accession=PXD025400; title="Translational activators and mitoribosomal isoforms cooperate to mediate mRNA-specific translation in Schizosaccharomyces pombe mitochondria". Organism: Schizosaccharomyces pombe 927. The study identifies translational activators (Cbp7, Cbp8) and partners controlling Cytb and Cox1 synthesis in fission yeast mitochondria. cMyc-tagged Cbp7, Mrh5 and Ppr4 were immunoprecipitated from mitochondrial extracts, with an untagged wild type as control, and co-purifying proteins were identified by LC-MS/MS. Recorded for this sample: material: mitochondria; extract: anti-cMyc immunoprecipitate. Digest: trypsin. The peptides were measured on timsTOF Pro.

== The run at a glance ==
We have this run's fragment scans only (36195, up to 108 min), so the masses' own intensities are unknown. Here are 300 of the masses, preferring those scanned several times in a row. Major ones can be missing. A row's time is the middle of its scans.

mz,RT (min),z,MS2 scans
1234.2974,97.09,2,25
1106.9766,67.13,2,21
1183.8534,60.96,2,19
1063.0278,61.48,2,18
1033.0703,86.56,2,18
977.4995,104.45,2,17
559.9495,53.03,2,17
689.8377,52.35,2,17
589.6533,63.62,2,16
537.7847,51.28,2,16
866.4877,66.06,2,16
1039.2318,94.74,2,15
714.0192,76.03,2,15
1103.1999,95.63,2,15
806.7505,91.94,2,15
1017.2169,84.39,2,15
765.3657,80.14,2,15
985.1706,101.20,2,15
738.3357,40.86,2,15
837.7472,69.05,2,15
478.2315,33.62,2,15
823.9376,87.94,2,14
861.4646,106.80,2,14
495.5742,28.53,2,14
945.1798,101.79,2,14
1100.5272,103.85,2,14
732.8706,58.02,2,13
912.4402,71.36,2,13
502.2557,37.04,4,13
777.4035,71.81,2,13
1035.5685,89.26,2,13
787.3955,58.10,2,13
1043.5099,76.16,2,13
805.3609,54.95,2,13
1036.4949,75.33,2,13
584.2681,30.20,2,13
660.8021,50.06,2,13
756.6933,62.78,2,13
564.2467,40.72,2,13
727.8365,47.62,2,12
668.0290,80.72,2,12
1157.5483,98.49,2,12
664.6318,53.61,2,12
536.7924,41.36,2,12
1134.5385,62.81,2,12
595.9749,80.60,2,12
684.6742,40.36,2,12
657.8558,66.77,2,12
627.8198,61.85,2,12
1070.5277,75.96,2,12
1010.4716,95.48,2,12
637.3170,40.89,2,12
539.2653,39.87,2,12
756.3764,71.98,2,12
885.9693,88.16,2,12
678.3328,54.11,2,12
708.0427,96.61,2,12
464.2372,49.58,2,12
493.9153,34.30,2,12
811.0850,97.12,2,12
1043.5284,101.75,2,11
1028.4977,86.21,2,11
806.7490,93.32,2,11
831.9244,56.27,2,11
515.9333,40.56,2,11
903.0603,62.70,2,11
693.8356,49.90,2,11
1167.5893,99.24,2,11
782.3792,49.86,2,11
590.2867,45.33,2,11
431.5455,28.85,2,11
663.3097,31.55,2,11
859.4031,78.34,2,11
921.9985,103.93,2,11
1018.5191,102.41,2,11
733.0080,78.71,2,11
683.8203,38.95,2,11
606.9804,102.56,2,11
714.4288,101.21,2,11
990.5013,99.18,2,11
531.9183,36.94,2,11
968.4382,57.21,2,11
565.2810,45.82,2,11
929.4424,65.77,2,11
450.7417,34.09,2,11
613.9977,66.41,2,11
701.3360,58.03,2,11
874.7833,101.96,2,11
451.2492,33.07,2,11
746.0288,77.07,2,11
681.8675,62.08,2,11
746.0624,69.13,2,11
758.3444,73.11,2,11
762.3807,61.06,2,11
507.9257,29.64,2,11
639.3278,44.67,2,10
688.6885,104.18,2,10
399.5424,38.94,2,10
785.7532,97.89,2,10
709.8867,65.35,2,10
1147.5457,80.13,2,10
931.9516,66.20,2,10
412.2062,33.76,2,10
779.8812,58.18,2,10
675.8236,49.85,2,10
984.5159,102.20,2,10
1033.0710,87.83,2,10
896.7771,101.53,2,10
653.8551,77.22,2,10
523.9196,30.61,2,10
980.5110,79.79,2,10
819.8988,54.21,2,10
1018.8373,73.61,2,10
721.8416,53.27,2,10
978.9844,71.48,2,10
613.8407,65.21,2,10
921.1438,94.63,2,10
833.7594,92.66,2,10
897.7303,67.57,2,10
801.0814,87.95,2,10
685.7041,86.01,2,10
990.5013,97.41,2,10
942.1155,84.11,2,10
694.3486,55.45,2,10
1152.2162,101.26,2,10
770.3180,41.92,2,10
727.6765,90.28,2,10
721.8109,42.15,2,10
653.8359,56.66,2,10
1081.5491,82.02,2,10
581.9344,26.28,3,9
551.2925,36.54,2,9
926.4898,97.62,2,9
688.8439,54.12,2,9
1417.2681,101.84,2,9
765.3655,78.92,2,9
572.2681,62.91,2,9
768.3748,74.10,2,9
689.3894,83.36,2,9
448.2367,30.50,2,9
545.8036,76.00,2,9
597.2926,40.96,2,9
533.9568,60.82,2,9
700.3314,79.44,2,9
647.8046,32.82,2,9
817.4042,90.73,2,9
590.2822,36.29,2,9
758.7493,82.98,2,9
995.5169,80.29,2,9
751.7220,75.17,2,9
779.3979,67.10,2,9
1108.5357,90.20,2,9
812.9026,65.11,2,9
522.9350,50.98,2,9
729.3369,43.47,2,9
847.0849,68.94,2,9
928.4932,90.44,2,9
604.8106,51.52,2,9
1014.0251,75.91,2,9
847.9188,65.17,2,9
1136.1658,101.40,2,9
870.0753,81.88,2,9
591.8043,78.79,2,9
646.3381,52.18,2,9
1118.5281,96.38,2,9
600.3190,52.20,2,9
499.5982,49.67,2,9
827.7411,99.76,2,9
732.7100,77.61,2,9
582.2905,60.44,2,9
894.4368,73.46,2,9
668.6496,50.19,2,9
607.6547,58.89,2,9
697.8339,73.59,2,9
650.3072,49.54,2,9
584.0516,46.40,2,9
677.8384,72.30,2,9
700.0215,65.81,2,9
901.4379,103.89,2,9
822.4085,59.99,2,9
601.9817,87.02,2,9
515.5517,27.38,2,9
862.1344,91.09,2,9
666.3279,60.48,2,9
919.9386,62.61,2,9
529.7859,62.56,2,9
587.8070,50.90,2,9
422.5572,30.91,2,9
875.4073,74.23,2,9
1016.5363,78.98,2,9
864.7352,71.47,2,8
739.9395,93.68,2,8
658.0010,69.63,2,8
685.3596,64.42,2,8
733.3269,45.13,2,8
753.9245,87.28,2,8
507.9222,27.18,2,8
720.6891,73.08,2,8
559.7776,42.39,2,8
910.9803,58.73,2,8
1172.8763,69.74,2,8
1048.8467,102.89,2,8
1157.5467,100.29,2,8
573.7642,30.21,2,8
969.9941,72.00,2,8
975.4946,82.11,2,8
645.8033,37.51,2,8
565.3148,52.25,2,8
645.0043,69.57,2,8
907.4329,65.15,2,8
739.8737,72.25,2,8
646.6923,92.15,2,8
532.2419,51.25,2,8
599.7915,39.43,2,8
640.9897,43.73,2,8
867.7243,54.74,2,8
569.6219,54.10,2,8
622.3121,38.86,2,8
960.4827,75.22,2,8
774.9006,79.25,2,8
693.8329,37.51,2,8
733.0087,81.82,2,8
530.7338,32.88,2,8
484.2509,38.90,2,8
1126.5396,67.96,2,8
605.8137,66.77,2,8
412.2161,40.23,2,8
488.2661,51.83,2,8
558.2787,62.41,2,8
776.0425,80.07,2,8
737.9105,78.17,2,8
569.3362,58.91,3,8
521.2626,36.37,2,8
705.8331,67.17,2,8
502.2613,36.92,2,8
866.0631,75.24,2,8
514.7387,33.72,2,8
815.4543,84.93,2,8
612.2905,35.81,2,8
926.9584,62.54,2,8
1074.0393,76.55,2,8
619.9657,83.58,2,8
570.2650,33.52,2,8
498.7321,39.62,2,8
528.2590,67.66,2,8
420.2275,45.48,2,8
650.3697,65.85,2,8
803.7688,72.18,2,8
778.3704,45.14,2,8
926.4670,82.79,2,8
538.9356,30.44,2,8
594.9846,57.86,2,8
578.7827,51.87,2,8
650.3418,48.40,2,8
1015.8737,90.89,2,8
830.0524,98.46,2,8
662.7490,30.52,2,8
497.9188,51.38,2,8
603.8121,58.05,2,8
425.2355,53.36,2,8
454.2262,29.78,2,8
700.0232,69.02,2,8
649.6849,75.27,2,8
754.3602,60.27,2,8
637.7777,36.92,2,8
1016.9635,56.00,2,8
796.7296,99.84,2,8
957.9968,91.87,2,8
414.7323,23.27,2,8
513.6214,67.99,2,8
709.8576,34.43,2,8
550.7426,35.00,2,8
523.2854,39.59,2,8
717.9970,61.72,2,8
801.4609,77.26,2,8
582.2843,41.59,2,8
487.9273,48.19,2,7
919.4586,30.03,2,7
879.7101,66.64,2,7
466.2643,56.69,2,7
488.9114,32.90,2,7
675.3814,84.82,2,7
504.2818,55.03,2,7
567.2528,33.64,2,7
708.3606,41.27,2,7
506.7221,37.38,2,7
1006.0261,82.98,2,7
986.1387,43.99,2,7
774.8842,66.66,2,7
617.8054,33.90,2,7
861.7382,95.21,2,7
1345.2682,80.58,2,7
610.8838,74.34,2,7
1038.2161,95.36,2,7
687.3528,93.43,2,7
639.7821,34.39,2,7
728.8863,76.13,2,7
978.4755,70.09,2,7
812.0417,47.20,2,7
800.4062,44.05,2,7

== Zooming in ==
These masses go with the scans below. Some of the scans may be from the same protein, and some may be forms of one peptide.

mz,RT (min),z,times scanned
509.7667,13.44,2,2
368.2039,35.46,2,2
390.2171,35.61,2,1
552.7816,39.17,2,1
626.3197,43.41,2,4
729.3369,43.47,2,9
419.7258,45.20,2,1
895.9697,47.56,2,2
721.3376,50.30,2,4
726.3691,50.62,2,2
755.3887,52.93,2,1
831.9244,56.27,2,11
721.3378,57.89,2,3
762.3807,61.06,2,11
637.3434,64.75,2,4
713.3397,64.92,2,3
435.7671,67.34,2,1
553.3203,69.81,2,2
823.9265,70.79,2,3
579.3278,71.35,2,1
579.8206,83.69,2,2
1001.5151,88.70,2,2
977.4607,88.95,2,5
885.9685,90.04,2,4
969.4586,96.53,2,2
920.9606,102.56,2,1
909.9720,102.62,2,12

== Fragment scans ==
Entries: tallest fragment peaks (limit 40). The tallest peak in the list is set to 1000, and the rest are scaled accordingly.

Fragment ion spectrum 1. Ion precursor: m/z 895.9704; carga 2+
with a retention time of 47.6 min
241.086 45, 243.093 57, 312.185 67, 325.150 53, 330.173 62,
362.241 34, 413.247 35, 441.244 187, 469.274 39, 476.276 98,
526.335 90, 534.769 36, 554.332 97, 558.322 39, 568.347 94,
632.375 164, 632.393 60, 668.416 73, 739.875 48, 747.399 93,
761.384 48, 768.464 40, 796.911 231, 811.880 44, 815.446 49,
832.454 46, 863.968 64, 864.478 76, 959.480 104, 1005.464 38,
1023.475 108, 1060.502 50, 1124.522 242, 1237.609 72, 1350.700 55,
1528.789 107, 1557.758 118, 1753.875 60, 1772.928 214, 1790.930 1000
Interpretation: VVNQLLTEM[Oxidation]DGVNSKK (confidence 99%)
Protein: Cell division cycle protein 48 (cdc48, Q9P3A7)
Fragment ions: 362.241 y3+, 476.276 y4+, 632.375 y6+, 747.399 y7+, 1023.475 y9+, 1124.522 y10+, 1237.609 y11+, 1350.700 y12+, 739.875 y13++, 796.911 y14++, 441.244 b4+, 554.332 b5+, 768.464 b7+, 558.322 y5-NH3+, 959.480 y9-CH4SO+, 1005.464 y9-H2O+, 1528.789 y14-CH4SO+, 526.335 a5+, 863.968 precursor-CH4SO++, 1790.930 precursor+, 469.274 internal NQLL

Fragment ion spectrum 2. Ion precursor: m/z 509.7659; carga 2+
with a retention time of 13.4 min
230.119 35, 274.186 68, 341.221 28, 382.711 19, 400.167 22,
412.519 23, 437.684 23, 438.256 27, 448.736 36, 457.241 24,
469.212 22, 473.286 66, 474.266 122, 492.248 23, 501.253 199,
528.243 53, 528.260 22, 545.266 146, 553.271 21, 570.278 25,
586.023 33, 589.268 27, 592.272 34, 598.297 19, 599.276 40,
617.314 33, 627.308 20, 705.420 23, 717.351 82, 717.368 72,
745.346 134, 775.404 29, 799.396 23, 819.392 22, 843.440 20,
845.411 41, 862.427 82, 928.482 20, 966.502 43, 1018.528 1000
Interpretation: RSVSDAEVR (confidence 99%)
Protein: Cell division cycle protein 48 (cdc48, Q9P3A7)
Fragment ions: 274.186 y2+, 474.266 y4+, 862.427 y8+, 545.266 b5+, 745.346 b7+, 457.241 y4-NH3+, 528.243 b5-NH3+, 598.297 b6-H2O+, 599.276 b6-NH3+, 717.351 a7+, 501.253 precursor-NH3++, 1018.528 precursor+

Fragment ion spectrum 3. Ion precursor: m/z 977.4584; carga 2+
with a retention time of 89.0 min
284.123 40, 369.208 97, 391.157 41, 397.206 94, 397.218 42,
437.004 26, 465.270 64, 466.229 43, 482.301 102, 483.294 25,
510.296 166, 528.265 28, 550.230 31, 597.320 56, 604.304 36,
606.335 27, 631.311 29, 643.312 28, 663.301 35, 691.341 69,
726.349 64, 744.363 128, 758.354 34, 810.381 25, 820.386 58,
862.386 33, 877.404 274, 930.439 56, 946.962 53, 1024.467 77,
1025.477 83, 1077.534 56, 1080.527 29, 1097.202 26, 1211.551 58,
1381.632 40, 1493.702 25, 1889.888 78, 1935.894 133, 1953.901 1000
Interpretation: GPELLSM[Oxidation]WFGESESNVR (confidence 99%)
Protein: Cell division cycle protein 48 (cdc48, Q9P3A7)
Fragment ions: 604.304 y5+, 691.341 y6+, 820.386 y7+, 877.404 y8+, 1024.467 y9+, 284.123 b3+, 397.206 b4+, 510.296 b5+, 597.320 b6+, 744.363 b7+, 930.439 b8+, 1493.702 y13-CH4SO+, 726.349 b7-H2O+, 482.301 a5+, 1953.901 precursor+, 1025.477 y9+ isotope

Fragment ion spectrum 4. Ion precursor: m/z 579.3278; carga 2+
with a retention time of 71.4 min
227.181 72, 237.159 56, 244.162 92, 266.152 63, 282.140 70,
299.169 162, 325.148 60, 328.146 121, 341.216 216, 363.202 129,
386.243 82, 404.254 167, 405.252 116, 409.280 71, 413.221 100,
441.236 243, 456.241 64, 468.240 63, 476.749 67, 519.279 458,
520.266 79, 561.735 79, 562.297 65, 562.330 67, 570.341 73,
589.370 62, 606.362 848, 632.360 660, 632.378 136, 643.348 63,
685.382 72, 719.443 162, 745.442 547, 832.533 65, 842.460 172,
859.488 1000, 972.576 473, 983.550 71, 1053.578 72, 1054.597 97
Interpretation: NAINLLDSGLK (confidence 99%)
Protein: Putative ribosomal recycling factor, mitochondrial (rrf1, O74734)
Fragment ions: 404.254 y4+, 519.279 y5+, 632.360 y6+, 745.442 y7+, 859.488 y8+, 972.576 y9+, 299.169 b3+, 413.221 b4+, 386.243 y4-H2O+, 842.460 y8-NH3+, 282.140 b3-NH3+, 341.216 internal INL

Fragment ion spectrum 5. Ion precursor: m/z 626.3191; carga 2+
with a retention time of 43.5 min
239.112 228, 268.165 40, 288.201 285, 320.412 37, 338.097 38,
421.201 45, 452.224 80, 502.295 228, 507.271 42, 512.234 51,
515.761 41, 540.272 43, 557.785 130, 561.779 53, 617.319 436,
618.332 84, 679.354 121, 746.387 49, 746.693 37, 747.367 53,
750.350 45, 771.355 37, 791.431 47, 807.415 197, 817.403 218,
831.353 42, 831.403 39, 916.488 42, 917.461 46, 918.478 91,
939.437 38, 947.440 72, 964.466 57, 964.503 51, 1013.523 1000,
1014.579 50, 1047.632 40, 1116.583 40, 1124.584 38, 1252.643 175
Interpretation: HTPVAEDVDLR (confidence 99%)
Protein: Cell division cycle protein 48 (cdc48, Q9P3A7)
Fragment ions: 288.201 y2+, 502.295 y4+, 617.319 y5+, 817.403 y7+, 916.488 y8+, 1013.523 y9+, 507.271 y9++, 557.785 y10++, 239.112 b2+, 750.350 b7+, 831.403 b8-H2O+, 268.165 internal PVA, 512.234 internal PVAED

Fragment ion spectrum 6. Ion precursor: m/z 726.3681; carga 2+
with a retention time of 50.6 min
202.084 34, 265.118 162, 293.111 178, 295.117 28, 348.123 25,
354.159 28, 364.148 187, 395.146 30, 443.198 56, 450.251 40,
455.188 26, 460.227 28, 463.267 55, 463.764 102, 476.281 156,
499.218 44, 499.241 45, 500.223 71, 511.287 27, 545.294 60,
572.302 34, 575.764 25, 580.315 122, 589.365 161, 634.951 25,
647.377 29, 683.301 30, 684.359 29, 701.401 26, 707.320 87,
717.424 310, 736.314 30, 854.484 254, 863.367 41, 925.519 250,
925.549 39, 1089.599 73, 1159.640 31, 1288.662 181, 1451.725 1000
Interpretation: YEAYAHQLLTSR (confidence 99%)
Protein: Cell division cycle protein 48 (cdc48, Q9P3A7)
Fragment ions: 476.281 y4+, 589.365 y5+, 717.424 y6+, 854.484 y7+, 925.519 y8+, 463.267 y8++, 580.315 y10++, 1288.662 y11+, 293.111 b2+, 364.148 b3+, 863.367 b7+, 265.118 a2+, 1451.725 precursor+, 500.223 internal YAHQ

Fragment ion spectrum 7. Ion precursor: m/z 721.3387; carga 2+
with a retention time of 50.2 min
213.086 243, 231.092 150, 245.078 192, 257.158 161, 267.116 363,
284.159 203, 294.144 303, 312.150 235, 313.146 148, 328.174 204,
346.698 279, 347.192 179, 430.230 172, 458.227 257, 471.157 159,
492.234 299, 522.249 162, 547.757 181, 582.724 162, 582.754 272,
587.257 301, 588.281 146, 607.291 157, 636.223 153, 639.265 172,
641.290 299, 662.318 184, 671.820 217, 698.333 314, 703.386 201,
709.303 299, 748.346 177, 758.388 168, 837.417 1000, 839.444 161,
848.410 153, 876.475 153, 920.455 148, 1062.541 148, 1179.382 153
Interpretation: ETVQM[Oxidation]PVMYAEK (confidence 90%)
Protein: Cell division cycle protein 48 (cdc48, Q9P3A7)
Fragment ions: 347.192 y3+, 641.290 y5+, 837.417 y7+, 458.227 b4+, 920.455 y8-CH4SO+, 547.757 y9-H2O++, 213.086 b2-H2O+, 312.150 b3-H2O+, 587.257 b5-H2O+, 430.230 a4+

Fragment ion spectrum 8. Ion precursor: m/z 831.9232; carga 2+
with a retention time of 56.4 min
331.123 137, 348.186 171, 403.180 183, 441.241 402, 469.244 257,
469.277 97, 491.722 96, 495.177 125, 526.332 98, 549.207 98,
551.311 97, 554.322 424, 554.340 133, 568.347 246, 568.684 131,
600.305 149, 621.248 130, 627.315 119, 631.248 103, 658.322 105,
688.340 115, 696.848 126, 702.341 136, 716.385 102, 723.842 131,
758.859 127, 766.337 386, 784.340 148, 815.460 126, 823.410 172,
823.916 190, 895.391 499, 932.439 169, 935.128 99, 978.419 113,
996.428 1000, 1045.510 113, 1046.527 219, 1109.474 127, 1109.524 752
Compared with scan 1, the neutral mass is about 128.09 Da lighter. Shared peaks include scan 1's b4+ and b5+. Moved by the same mass: scan 1's y4+ to 348.186 (y3+ here), y9+ to 895.391 (y8+ here), y10+ to 996.428 (y9+ here), y11+ to 1109.524 (y10+ here).
Interpretation: VVNQLLTEM[Oxidation]DGVNSK (confidence 90%)
Protein: Cell division cycle protein 48 (cdc48, Q9P3A7)
Fragment ions: 348.186 y3+, 766.337 y7+, 895.391 y8+, 996.428 y9+, 1109.524 y10+, 441.241 b4+, 554.322 b5+, 702.341 y7-CH4SO+, 978.419 y9-H2O+, 1045.510 y10-CH4SO+, 723.842 y13-H2O++, 526.332 a5+, 823.410 precursor-NH3++, 469.277 internal NQLL, 823.916 precursor-NH3++ isotope

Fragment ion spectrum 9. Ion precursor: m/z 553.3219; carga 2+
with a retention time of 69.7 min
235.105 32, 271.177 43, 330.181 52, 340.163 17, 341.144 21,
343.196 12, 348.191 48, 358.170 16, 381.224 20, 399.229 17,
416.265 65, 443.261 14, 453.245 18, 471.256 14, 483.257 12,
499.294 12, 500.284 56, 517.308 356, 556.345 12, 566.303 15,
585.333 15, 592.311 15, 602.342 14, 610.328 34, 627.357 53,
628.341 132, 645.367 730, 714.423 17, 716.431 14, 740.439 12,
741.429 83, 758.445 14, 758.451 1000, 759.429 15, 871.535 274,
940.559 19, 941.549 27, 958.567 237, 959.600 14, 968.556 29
Interpretation: FSILQTQLR (confidence 99%)
Protein: Cell division cycle protein 48 (cdc48, Q9P3A7)
Fragment ions: 416.265 y3+, 517.308 y4+, 645.367 y5+, 758.451 y6+, 871.535 y7+, 958.567 y8+, 235.105 b2+, 348.191 b3+, 271.177 y2-NH3+, 499.294 y4-H2O+, 500.284 y4-NH3+, 627.357 y5-H2O+, 628.341 y5-NH3+, 740.439 y6-H2O+, 741.429 y6-NH3+, 940.559 y8-H2O+, 941.549 y8-NH3+, 330.181 b3-H2O+, 443.261 b4-H2O+, 340.163 internal QTQ-H2O, 343.196 internal LQT, 358.170 internal QTQ, 471.256 internal LQTQ

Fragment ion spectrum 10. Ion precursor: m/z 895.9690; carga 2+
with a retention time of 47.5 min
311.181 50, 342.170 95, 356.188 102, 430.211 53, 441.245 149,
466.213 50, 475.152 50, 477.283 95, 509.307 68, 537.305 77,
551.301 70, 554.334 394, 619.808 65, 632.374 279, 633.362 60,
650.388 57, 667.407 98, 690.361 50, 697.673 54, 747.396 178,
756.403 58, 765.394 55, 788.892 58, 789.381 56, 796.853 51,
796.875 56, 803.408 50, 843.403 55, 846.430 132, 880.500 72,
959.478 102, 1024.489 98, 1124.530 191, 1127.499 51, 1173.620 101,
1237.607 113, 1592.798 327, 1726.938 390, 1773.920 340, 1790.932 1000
Same precursor as scan 1 and at about the same time. The peaks in common include scan 1's b4+, b5+, y6+, y7+, y10+ and y11+.
Interpretation: VVNQLLTEM[Oxidation]DGVNSKK (confidence 90%)
Protein: Cell division cycle protein 48 (cdc48, Q9P3A7)
Fragment ions: 632.374 y6+, 747.396 y7+, 1124.530 y10+, 1237.607 y11+, 1592.798 y14+, 846.430 y15++, 441.245 b4+, 554.334 b5+, 667.407 b6+, 959.478 y9-CH4SO+, 537.305 b5-NH3+, 650.388 b6-NH3+, 1790.932 precursor+

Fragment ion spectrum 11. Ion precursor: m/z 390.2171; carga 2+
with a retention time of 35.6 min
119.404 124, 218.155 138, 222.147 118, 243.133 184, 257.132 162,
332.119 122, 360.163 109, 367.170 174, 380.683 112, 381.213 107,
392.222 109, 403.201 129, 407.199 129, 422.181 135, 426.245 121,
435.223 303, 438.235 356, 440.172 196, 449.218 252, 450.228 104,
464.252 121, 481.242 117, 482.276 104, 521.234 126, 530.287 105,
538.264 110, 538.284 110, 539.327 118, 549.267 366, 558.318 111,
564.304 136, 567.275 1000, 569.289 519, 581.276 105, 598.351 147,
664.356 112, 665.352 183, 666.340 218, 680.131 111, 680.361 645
Interpretation: VLEGYAK (confidence 90%)
Protein: Putative ribosomal recycling factor, mitochondrial (rrf1, O74734)
Fragment ions: 381.213 y3+, 438.235 y4+, 567.275 y5+, 680.361 y6+, 549.267 y5-H2O+

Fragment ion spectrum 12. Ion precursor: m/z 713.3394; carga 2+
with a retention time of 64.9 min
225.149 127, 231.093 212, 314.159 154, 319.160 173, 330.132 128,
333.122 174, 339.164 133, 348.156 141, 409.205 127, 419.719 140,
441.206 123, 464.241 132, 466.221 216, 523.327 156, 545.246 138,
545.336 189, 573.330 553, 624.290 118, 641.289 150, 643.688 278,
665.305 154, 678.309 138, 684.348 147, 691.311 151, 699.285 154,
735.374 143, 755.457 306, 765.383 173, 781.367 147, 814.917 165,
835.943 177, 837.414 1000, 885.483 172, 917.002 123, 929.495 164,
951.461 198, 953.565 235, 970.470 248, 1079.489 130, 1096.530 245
Interpretation: ETVQMPVMYAEK (confidence 90%)
Protein: Cell division cycle protein 48 (cdc48, Q9P3A7)
Fragment ions: 641.289 y5+, 837.414 y7+, 1096.530 y9+, 231.093 b2+, 1079.489 b9+, 441.206 b4-NH3+, 691.311 internal PVMYAE

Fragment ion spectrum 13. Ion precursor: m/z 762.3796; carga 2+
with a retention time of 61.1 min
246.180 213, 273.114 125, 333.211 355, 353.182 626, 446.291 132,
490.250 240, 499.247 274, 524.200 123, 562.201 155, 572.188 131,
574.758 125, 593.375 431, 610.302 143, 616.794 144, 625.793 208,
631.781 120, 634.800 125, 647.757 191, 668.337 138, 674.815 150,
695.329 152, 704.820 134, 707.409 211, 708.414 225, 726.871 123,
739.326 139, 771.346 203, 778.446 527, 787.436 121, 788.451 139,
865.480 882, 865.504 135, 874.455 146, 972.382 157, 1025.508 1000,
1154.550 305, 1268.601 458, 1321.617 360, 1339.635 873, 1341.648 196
Interpretation: AIANEC[Carbamidomethyl]SANFISVK (confidence 99%)
Protein: Cell division cycle protein 48 (cdc48, Q9P3A7)
Fragment ions: 246.180 y2+, 333.211 y3+, 446.291 y4+, 593.375 y5+, 707.409 y6+, 778.446 y7+, 865.480 y8+, 1025.508 y9+, 1154.550 y10+, 1268.601 y11+, 634.800 y11++, 1339.635 y12+, 726.871 y13++, 499.247 b5+, 625.793 y11-H2O++, 1321.617 y12-H2O+, 353.182 b4-NH3+

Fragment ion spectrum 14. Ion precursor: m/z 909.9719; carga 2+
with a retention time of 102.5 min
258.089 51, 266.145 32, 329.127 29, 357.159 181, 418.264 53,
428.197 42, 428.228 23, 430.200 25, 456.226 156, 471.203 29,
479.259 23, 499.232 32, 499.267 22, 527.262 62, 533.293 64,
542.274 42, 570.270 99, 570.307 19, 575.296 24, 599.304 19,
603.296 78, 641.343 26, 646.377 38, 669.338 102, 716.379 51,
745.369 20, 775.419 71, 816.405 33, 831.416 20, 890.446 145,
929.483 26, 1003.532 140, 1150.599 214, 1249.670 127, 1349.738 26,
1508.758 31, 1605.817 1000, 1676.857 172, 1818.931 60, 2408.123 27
Interpretation: AAAPC[Carbamidomethyl]VVFLDELDSIAK (confidence 99%)
Protein: Cell division cycle protein 48 (cdc48, Q9P3A7)
Fragment ions: 418.264 y4+, 533.293 y5+, 646.377 y6+, 775.419 y7+, 890.446 y8+, 1003.532 y9+, 1150.599 y10+, 1249.670 y11+, 1508.758 y13+, 1605.817 y14+, 1676.857 y15+, 471.203 b5+, 570.270 b6+, 669.338 b7+, 816.405 b8+, 929.483 b9+, 542.274 a6+, 641.343 a7+, 1818.931 precursor+, 258.089 internal PC[Carbamidomethyl], 329.127 internal APC[Carbamidomethyl], 357.159 internal PC[Carbamidomethyl]V, 428.197 internal APC[Carbamidomethyl]V, 456.226 internal PC[Carbamidomethyl]VV, 603.296 internal PC[Carbamidomethyl]VVF, 716.379 internal PC[Carbamidomethyl]VVFL

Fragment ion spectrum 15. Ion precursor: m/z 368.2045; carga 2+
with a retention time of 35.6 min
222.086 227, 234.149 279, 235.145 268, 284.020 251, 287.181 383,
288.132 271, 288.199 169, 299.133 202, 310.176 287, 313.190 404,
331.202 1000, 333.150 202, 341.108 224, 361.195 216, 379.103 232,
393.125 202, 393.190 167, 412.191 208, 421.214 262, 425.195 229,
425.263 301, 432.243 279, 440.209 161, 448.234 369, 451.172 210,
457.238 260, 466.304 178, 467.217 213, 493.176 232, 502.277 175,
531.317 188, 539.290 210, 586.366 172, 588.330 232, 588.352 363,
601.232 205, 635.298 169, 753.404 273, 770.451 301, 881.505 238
Interpretation: FGVTPSK (confidence 98%)
Protein: Cell division cycle protein 48 (cdc48, Q9P3A7)
Fragment ions: 234.149 y2+, 331.202 y3+, 432.243 y4+, 531.317 y5+, 588.330 y6+, 502.277 b5+, 313.190 y3-H2O+

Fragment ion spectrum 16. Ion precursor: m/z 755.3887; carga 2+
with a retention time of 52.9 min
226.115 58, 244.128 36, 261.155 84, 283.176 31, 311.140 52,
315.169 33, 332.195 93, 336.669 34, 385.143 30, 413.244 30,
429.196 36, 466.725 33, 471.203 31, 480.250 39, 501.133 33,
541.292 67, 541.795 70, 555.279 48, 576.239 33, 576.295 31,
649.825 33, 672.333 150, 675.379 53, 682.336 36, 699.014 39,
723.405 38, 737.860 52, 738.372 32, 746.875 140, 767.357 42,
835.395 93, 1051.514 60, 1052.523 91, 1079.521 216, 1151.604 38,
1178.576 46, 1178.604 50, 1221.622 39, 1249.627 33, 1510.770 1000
Interpretation: AIEDSRYPFVANK (confidence 99%)
Protein: Putative ribosomal recycling factor, mitochondrial (rrf1, O74734)
Fragment ions: 261.155 y2+, 332.195 y3+, 675.379 y6+, 541.292 y9++, 429.196 b4+, 672.333 b6+, 336.669 b6++, 835.395 b7+, 466.725 b8++, 1079.521 b9+, 1178.576 b10+, 1249.627 b11+, 682.336 b12++, 244.128 y2-NH3+, 315.169 y3-NH3+, 1178.604 y10-H2O+, 1051.514 a9+, 1221.622 a11+, 746.875 precursor-NH3++, 541.795 y9++ isotope

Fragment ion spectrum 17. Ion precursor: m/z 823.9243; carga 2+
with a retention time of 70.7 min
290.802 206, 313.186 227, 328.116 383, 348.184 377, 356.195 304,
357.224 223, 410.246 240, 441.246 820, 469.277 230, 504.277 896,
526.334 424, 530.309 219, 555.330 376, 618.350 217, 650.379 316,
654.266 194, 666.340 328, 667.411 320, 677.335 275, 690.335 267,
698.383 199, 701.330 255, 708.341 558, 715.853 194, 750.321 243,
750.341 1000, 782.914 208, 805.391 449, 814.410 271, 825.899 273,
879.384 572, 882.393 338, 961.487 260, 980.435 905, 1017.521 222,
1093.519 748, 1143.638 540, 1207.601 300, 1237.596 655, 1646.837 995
Relative to scan 8, this peptide measures about 16.00 Da lighter. The peaks in common include that scan's b4+ and y3+. Shifted by that mass: that scan's y7+ to 750.341, y8+ to 879.384, y9+ to 980.435, y10+ to 1093.519.
Interpretation: VVNQLLTEMDGVNSK (confidence 99%)
Protein: Cell division cycle protein 48 (cdc48, Q9P3A7)
Fragment ions: 348.184 y3+, 504.277 y5+, 750.341 y7+, 879.384 y8+, 980.435 y9+, 1093.519 y10+, 313.186 b3+, 441.246 b4+, 667.411 b6+, 715.853 y13-H2O++, 650.379 b6-NH3+, 1646.837 precursor+, 469.277 internal NQLL

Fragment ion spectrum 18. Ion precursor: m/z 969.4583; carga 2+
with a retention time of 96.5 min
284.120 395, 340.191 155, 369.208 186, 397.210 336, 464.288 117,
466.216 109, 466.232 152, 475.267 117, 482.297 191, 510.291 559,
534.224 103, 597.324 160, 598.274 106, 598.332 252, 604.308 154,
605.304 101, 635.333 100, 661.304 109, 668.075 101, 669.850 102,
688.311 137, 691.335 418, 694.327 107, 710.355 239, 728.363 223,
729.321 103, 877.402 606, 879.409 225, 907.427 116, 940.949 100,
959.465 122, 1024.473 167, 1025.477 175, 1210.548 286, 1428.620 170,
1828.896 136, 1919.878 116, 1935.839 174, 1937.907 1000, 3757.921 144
Relative to scan 3, this peptide measures about 16.00 Da lighter. Shared peaks include scan 3's b3+, b4+, b5+, b6+, y5+, y6+, y8+ and y9+. Moved by the same mass: that scan's b7+ to 728.363.
Interpretation: GPELLSMWFGESESNVR (confidence 99%)
Protein: Cell division cycle protein 48 (cdc48, Q9P3A7)
Fragment ions: 475.267 y4+, 604.308 y5+, 691.335 y6+, 877.402 y8+, 1024.473 y9+, 1210.548 y10+, 1428.620 y12+, 940.949 y16++, 284.120 b3+, 397.210 b4+, 510.291 b5+, 597.324 b6+, 728.363 b7+, 710.355 b7-H2O+, 482.297 a5+, 1937.907 precursor+, 1025.477 y9+ isotope

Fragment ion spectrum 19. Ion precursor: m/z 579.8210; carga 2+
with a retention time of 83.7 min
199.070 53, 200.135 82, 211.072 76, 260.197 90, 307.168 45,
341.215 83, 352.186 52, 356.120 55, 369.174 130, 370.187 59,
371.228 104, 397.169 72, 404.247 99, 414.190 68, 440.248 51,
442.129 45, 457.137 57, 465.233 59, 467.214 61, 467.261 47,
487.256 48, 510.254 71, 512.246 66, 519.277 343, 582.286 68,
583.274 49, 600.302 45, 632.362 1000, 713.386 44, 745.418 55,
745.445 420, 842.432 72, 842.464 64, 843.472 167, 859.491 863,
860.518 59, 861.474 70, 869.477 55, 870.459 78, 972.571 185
Relative to scan 4, this peptide measures about 0.99 Da heavier. Shared peaks include scan 4's y4+, y5+, y6+, y7+, y8+ and y9+.
Interpretation: N[Deamidated]AINLLDSGLK (confidence 90%)
Protein: Putative ribosomal recycling factor, mitochondrial (rrf1, O74734)
Fragment ions: 260.197 y2+, 404.247 y4+, 519.277 y5+, 632.362 y6+, 745.445 y7+, 859.491 y8+, 972.571 y9+, 842.432 b8+, 842.464 y8-NH3+, 397.169 b4-NH3+, 510.254 b5-NH3+

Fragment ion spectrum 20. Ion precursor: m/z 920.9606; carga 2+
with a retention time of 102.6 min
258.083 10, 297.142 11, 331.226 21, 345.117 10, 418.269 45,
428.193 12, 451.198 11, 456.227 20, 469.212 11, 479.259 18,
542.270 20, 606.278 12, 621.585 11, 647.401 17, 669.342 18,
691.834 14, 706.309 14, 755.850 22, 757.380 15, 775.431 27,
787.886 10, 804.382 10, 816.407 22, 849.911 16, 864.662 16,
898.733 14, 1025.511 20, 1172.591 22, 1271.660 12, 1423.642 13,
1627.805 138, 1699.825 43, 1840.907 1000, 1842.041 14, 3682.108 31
Interpretation: AAAPC[Carbamidomethyl]VVFLDELDSIAK and a sodium ion in place of a proton (+21.982 Da), position not fixed by the fragments (confidence 40%); else something unlisted (confidence 60%)
Protein: Cell division cycle protein 48 (cdc48, Q9P3A7), if the peptide is right
Fragment ions: 418.269 y4+, 775.431 y7+, 1025.511 y9+, 1172.591 y10+, 1271.660 y11+, 1627.805 y14+, 849.911 y15++, 669.342 b7+, 816.407 b8+, 1423.642 b13+, 1840.907 precursor+

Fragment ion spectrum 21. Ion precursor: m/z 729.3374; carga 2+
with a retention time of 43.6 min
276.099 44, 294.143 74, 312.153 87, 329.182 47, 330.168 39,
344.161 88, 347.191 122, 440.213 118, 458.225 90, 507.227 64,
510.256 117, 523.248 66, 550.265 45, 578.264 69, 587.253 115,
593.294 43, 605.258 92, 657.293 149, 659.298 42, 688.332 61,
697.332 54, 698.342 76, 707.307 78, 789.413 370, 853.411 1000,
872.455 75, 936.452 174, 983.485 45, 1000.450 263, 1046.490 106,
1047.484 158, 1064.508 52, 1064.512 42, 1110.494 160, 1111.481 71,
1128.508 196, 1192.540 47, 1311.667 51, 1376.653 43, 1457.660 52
Against scan 7, the neutral mass is about 16.00 Da heavier. Shared peaks include that scan's b4+ and y3+. Moved by the same mass: that scan's y5+ to 657.293, y7+ to 853.411.
Interpretation: ETVQM[Oxidation]PVM[Oxidation]YAEK (confidence 99%)
Protein: Cell division cycle protein 48 (cdc48, Q9P3A7)
Fragment ions: 347.191 y3+, 510.256 y4+, 657.293 y5+, 853.411 y7+, 1000.450 y8+, 1128.508 y9+, 330.168 b3+, 458.225 b4+, 605.258 b5+, 1111.481 b9+, 329.182 y3-H2O+, 593.294 y5-CH4SO+, 789.413 y7-CH4SO+, 936.452 y8-CH4SO+, 1064.508 y9-CH4SO+, 1110.494 y9-H2O+, 312.153 b3-H2O+, 440.213 b4-H2O+, 587.253 b5-H2O+, 1047.484 b9-CH4SO+, 1457.660 precursor+, 276.099 internal QM[Oxidation], 344.161 internal M[Oxidation]PV, 507.227 internal PVM[Oxidation]Y, 578.264 internal PVM[Oxidation]YA, 707.307 internal PVM[Oxidation]YAE

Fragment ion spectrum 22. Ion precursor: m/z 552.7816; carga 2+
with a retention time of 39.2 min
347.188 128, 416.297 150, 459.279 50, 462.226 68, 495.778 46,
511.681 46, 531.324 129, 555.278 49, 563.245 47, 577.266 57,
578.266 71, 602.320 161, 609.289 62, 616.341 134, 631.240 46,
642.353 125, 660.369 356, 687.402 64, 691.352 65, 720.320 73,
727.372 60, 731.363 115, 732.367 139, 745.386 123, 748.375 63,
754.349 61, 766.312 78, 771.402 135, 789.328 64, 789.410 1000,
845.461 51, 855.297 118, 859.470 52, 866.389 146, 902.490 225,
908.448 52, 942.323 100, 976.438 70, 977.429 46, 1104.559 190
Interpretation: DSIEEDIKR (confidence 99%)
Protein: Cell division cycle protein 48 (cdc48, Q9P3A7)
Fragment ions: 416.297 y3+, 531.324 y4+, 660.369 y5+, 789.410 y6+, 902.490 y7+, 642.353 y5-H2O+, 771.402 y6-H2O+

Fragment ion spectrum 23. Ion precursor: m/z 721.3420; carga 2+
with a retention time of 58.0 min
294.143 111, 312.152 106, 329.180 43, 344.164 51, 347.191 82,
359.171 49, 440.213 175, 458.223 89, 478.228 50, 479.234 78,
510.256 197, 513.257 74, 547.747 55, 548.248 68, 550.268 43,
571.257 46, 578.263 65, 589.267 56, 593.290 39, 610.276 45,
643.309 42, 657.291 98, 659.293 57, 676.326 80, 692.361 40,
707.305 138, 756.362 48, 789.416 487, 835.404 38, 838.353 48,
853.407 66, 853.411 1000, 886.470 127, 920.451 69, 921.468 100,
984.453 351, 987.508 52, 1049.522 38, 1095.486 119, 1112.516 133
Against scan 21, this peptide measures about 15.99 Da lighter. The peaks in common include that scan's b4+, y3+, y4+, y5+ and y7+. Moved by the same mass: that scan's b5+ to 589.267, b9+ to 1095.486, y8+ to 984.453, y9+ to 1112.516.
Interpretation: ETVQMPVM[Oxidation]YAEK (confidence 99%)
Protein: Cell division cycle protein 48 (cdc48, Q9P3A7)
Fragment ions: 347.191 y3+, 510.256 y4+, 657.291 y5+, 756.362 y6+, 853.411 y7+, 984.453 y8+, 1112.516 y9+, 458.223 b4+, 589.267 b5+, 1095.486 b9+, 329.180 y3-H2O+, 593.290 y5-CH4SO+, 692.361 y6-CH4SO+, 789.416 y7-CH4SO+, 835.404 y7-H2O+, 920.451 y8-CH4SO+, 547.747 y9-H2O++, 548.248 y9-NH3++, 312.152 b3-H2O+, 440.213 b4-H2O+, 571.257 b5-H2O+, 344.164 internal PVM[Oxidation], 578.263 internal PVM[Oxidation]YA, 707.305 internal PVM[Oxidation]YAE

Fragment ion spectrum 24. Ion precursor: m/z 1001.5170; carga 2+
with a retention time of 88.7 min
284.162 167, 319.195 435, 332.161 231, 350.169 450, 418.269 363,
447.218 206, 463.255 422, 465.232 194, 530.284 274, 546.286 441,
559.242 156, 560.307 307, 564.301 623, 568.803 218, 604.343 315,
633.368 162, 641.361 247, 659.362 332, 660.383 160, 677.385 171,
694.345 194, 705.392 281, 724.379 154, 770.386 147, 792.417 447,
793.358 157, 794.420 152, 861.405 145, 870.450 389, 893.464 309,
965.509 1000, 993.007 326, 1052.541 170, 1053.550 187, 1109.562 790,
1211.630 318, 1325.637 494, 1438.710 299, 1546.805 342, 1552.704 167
Interpretation: VYSLTLDTGSPYTWVTAK (confidence 99%)
Protein: Aspartic proteinase sxa1 (sxa1, P32834)
Fragment ions: 319.195 y3+, 418.269 y4+, 604.343 y5+, 705.392 y6+, 965.509 y8+, 1052.541 y9+, 1109.562 y10+, 1325.637 y12+, 1438.710 y13+, 770.386 y14++, 870.450 y16++, 350.169 b3+, 463.255 b4+, 564.301 b5+, 677.385 b6+, 792.417 b7+, 893.464 b8+, 332.161 b3-H2O+, 546.286 b5-H2O+, 993.007 precursor-NH3++, 465.232 internal YSLT, 1053.550 y9+ isotope

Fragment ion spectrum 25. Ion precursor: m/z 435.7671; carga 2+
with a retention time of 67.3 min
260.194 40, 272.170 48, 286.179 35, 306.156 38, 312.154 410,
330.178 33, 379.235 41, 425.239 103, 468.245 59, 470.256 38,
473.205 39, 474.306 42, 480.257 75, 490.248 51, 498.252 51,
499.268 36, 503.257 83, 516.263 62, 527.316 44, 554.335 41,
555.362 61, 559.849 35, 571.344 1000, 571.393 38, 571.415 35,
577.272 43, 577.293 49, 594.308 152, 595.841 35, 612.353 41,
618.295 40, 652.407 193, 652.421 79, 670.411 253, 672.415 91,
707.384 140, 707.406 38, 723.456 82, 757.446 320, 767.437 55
Interpretation: ISVPDVLK (confidence 99%)
Protein: Chromatin modification-related protein eaf3 (alp13, O13953)
Fragment ions: 260.194 y2+, 571.344 y5+, 286.179 y5++, 670.411 y6+, 757.446 y7+, 652.407 y6-H2O+, 379.235 b4-H2O+, 312.154 internal VPD, 425.239 internal PDVL

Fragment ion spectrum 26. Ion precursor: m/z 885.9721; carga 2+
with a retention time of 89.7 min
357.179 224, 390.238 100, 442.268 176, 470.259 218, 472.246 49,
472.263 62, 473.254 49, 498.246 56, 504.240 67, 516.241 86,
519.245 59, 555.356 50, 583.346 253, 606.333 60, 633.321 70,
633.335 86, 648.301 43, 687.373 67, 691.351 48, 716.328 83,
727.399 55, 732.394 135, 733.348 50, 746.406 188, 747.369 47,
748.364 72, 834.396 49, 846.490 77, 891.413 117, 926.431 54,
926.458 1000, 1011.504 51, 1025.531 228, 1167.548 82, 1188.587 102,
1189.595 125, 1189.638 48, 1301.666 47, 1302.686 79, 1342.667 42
Interpretation: LDQLIYVPLPDEEAR (confidence 99%)
Protein: Cell division cycle protein 48 (cdc48, Q9P3A7)
Fragment ions: 504.240 y4+, 716.328 y6+, 926.458 y8+, 1025.531 y9+, 1188.587 y10+, 1301.666 y11+, 357.179 b3+, 470.259 b4+, 583.346 b5+, 746.406 b6+, 442.268 a4+, 390.238 internal LIY, 1189.595 y10+ isotope

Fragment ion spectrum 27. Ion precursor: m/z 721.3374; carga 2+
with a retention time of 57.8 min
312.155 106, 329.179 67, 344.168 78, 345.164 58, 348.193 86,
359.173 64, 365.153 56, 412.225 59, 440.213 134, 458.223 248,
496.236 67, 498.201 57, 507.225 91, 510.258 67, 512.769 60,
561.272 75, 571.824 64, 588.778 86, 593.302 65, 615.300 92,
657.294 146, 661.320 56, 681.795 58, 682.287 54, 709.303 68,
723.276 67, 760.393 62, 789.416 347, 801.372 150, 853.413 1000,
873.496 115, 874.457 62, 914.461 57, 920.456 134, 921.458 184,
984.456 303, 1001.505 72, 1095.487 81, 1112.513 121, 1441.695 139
The same precursor as scan 23 and at about the same time. Shared peaks include scan 23's b4+, b9+, y4+, y5+, y7+, y8+ and y9+.
Interpretation: ETVQMPVM[Oxidation]YAEK (confidence 99%)
Protein: Cell division cycle protein 48 (cdc48, Q9P3A7)
Fragment ions: 510.258 y4+, 657.294 y5+, 853.413 y7+, 984.456 y8+, 1112.513 y9+, 458.223 b4+, 1095.487 b9+, 329.179 y3-H2O+, 789.416 y7-CH4SO+, 920.456 y8-CH4SO+, 312.155 b3-H2O+, 440.213 b4-H2O+, 359.173 internal VQM, 507.225 internal PVM[Oxidation]Y

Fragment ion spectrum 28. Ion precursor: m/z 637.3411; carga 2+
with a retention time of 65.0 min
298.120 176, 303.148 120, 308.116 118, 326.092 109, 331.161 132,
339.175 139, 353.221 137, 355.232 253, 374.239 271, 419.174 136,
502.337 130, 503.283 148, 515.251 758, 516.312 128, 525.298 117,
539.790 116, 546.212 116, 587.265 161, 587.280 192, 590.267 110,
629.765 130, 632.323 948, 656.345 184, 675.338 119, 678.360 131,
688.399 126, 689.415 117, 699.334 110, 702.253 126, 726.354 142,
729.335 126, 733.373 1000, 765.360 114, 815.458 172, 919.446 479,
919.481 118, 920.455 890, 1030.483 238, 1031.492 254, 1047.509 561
Interpretation: ILQWTEENLK (confidence 99%)
Protein: Chromatin modification-related protein eaf3 (alp13, O13953)
Fragment ions: 374.239 y3+, 503.283 y4+, 632.323 y5+, 733.373 y6+, 919.446 y7+, 1047.509 y8+, 355.232 b3+, 1030.483 y8-NH3+, 515.251 y8-H2O++, 1031.492 y8-NH3+ isotope

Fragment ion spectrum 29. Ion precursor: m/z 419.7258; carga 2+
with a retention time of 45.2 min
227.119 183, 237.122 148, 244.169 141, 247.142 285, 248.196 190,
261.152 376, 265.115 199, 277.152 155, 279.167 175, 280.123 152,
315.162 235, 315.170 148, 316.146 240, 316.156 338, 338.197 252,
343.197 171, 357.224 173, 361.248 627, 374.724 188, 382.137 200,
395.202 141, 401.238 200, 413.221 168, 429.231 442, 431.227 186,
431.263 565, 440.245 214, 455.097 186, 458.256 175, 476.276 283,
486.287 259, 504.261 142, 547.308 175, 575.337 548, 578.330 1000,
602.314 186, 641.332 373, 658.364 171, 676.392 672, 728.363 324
Interpretation: YPFVANK (confidence 99%)
Protein: Putative ribosomal recycling factor, mitochondrial (rrf1, O74734)
Fragment ions: 261.152 y2+, 431.263 y4+, 578.330 y5+, 338.197 y6++, 315.170 y3-NH3+, 658.364 y6-NH3+

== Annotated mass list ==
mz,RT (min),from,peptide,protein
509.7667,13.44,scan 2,RSVSDAEVR,cdc48
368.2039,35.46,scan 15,FGVTPSK,cdc48
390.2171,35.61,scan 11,VLEGYAK,rrf1
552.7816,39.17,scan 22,DSIEEDIKR,cdc48
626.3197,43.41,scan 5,HTPVAEDVDLR,cdc48
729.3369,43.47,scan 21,ETVQM[Oxidation]PVM[Oxidation]YAEK,cdc48
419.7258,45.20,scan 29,YPFVANK,rrf1
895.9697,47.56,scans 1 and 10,VVNQLLTEM[Oxidation]DGVNSKK,cdc48
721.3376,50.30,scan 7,ETVQM[Oxidation]PVMYAEK,cdc48
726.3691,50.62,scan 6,YEAYAHQLLTSR,cdc48
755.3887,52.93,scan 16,AIEDSRYPFVANK,rrf1
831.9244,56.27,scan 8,VVNQLLTEM[Oxidation]DGVNSK,cdc48
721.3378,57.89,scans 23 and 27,ETVQMPVM[Oxidation]YAEK,cdc48
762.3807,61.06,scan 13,AIANEC[Carbamidomethyl]SANFISVK,cdc48
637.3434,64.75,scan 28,ILQWTEENLK,alp13
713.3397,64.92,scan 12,ETVQMPVMYAEK,cdc48
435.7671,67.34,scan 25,ISVPDVLK,alp13
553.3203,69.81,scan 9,FSILQTQLR,cdc48
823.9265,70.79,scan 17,VVNQLLTEMDGVNSK,cdc48
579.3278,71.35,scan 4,NAINLLDSGLK,rrf1
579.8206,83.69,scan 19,N[Deamidated]AINLLDSGLK,rrf1
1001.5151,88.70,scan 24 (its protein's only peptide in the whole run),VYSLTLDTGSPYTWVTAK,sxa1 (rests on one peptide)
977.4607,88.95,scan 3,GPELLSM[Oxidation]WFGESESNVR,cdc48
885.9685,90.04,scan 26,LDQLIYVPLPDEEAR,cdc48
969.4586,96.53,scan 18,GPELLSMWFGESESNVR,cdc48
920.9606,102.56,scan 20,AAAPC[Carbamidomethyl]VVFLDELDSIAK with a sodium ion in place of a proton (+21.982 Da); the site is not settled (only a guess),"cdc48, if the peptide is right"
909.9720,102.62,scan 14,AAAPC[Carbamidomethyl]VVFLDELDSIAK,cdc48

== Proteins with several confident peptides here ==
- Scans 1, 2, 3, 5, 6, 7, 8, 9, 10, 12, 13, 14, 15, 17, 18, 21, 22, 23, 26 and 27: 13 peptides of Cell division cycle protein 48 (cdc48, Q9P3A7). These scans cover residues 511-522, 526-532, 550-580, 588-604, 619-634, 658-692, 720-728, 765-773 and 775-786 of its 815 residues. Scan 20 may belong here too.
- Scans 4, 11, 16, 19 and 29: 4 peptides of Putative ribosomal recycling factor, mitochondrial (rrf1, O74734). These scans cover residues 141-153, 177-183 and 227-237 of its 244 residues.
- Scans 25 and 28: 2 peptides of Chromatin modification-related protein eaf3 (alp13, O13953). These scans cover residues 56-65 and 172-179 of its 337 residues.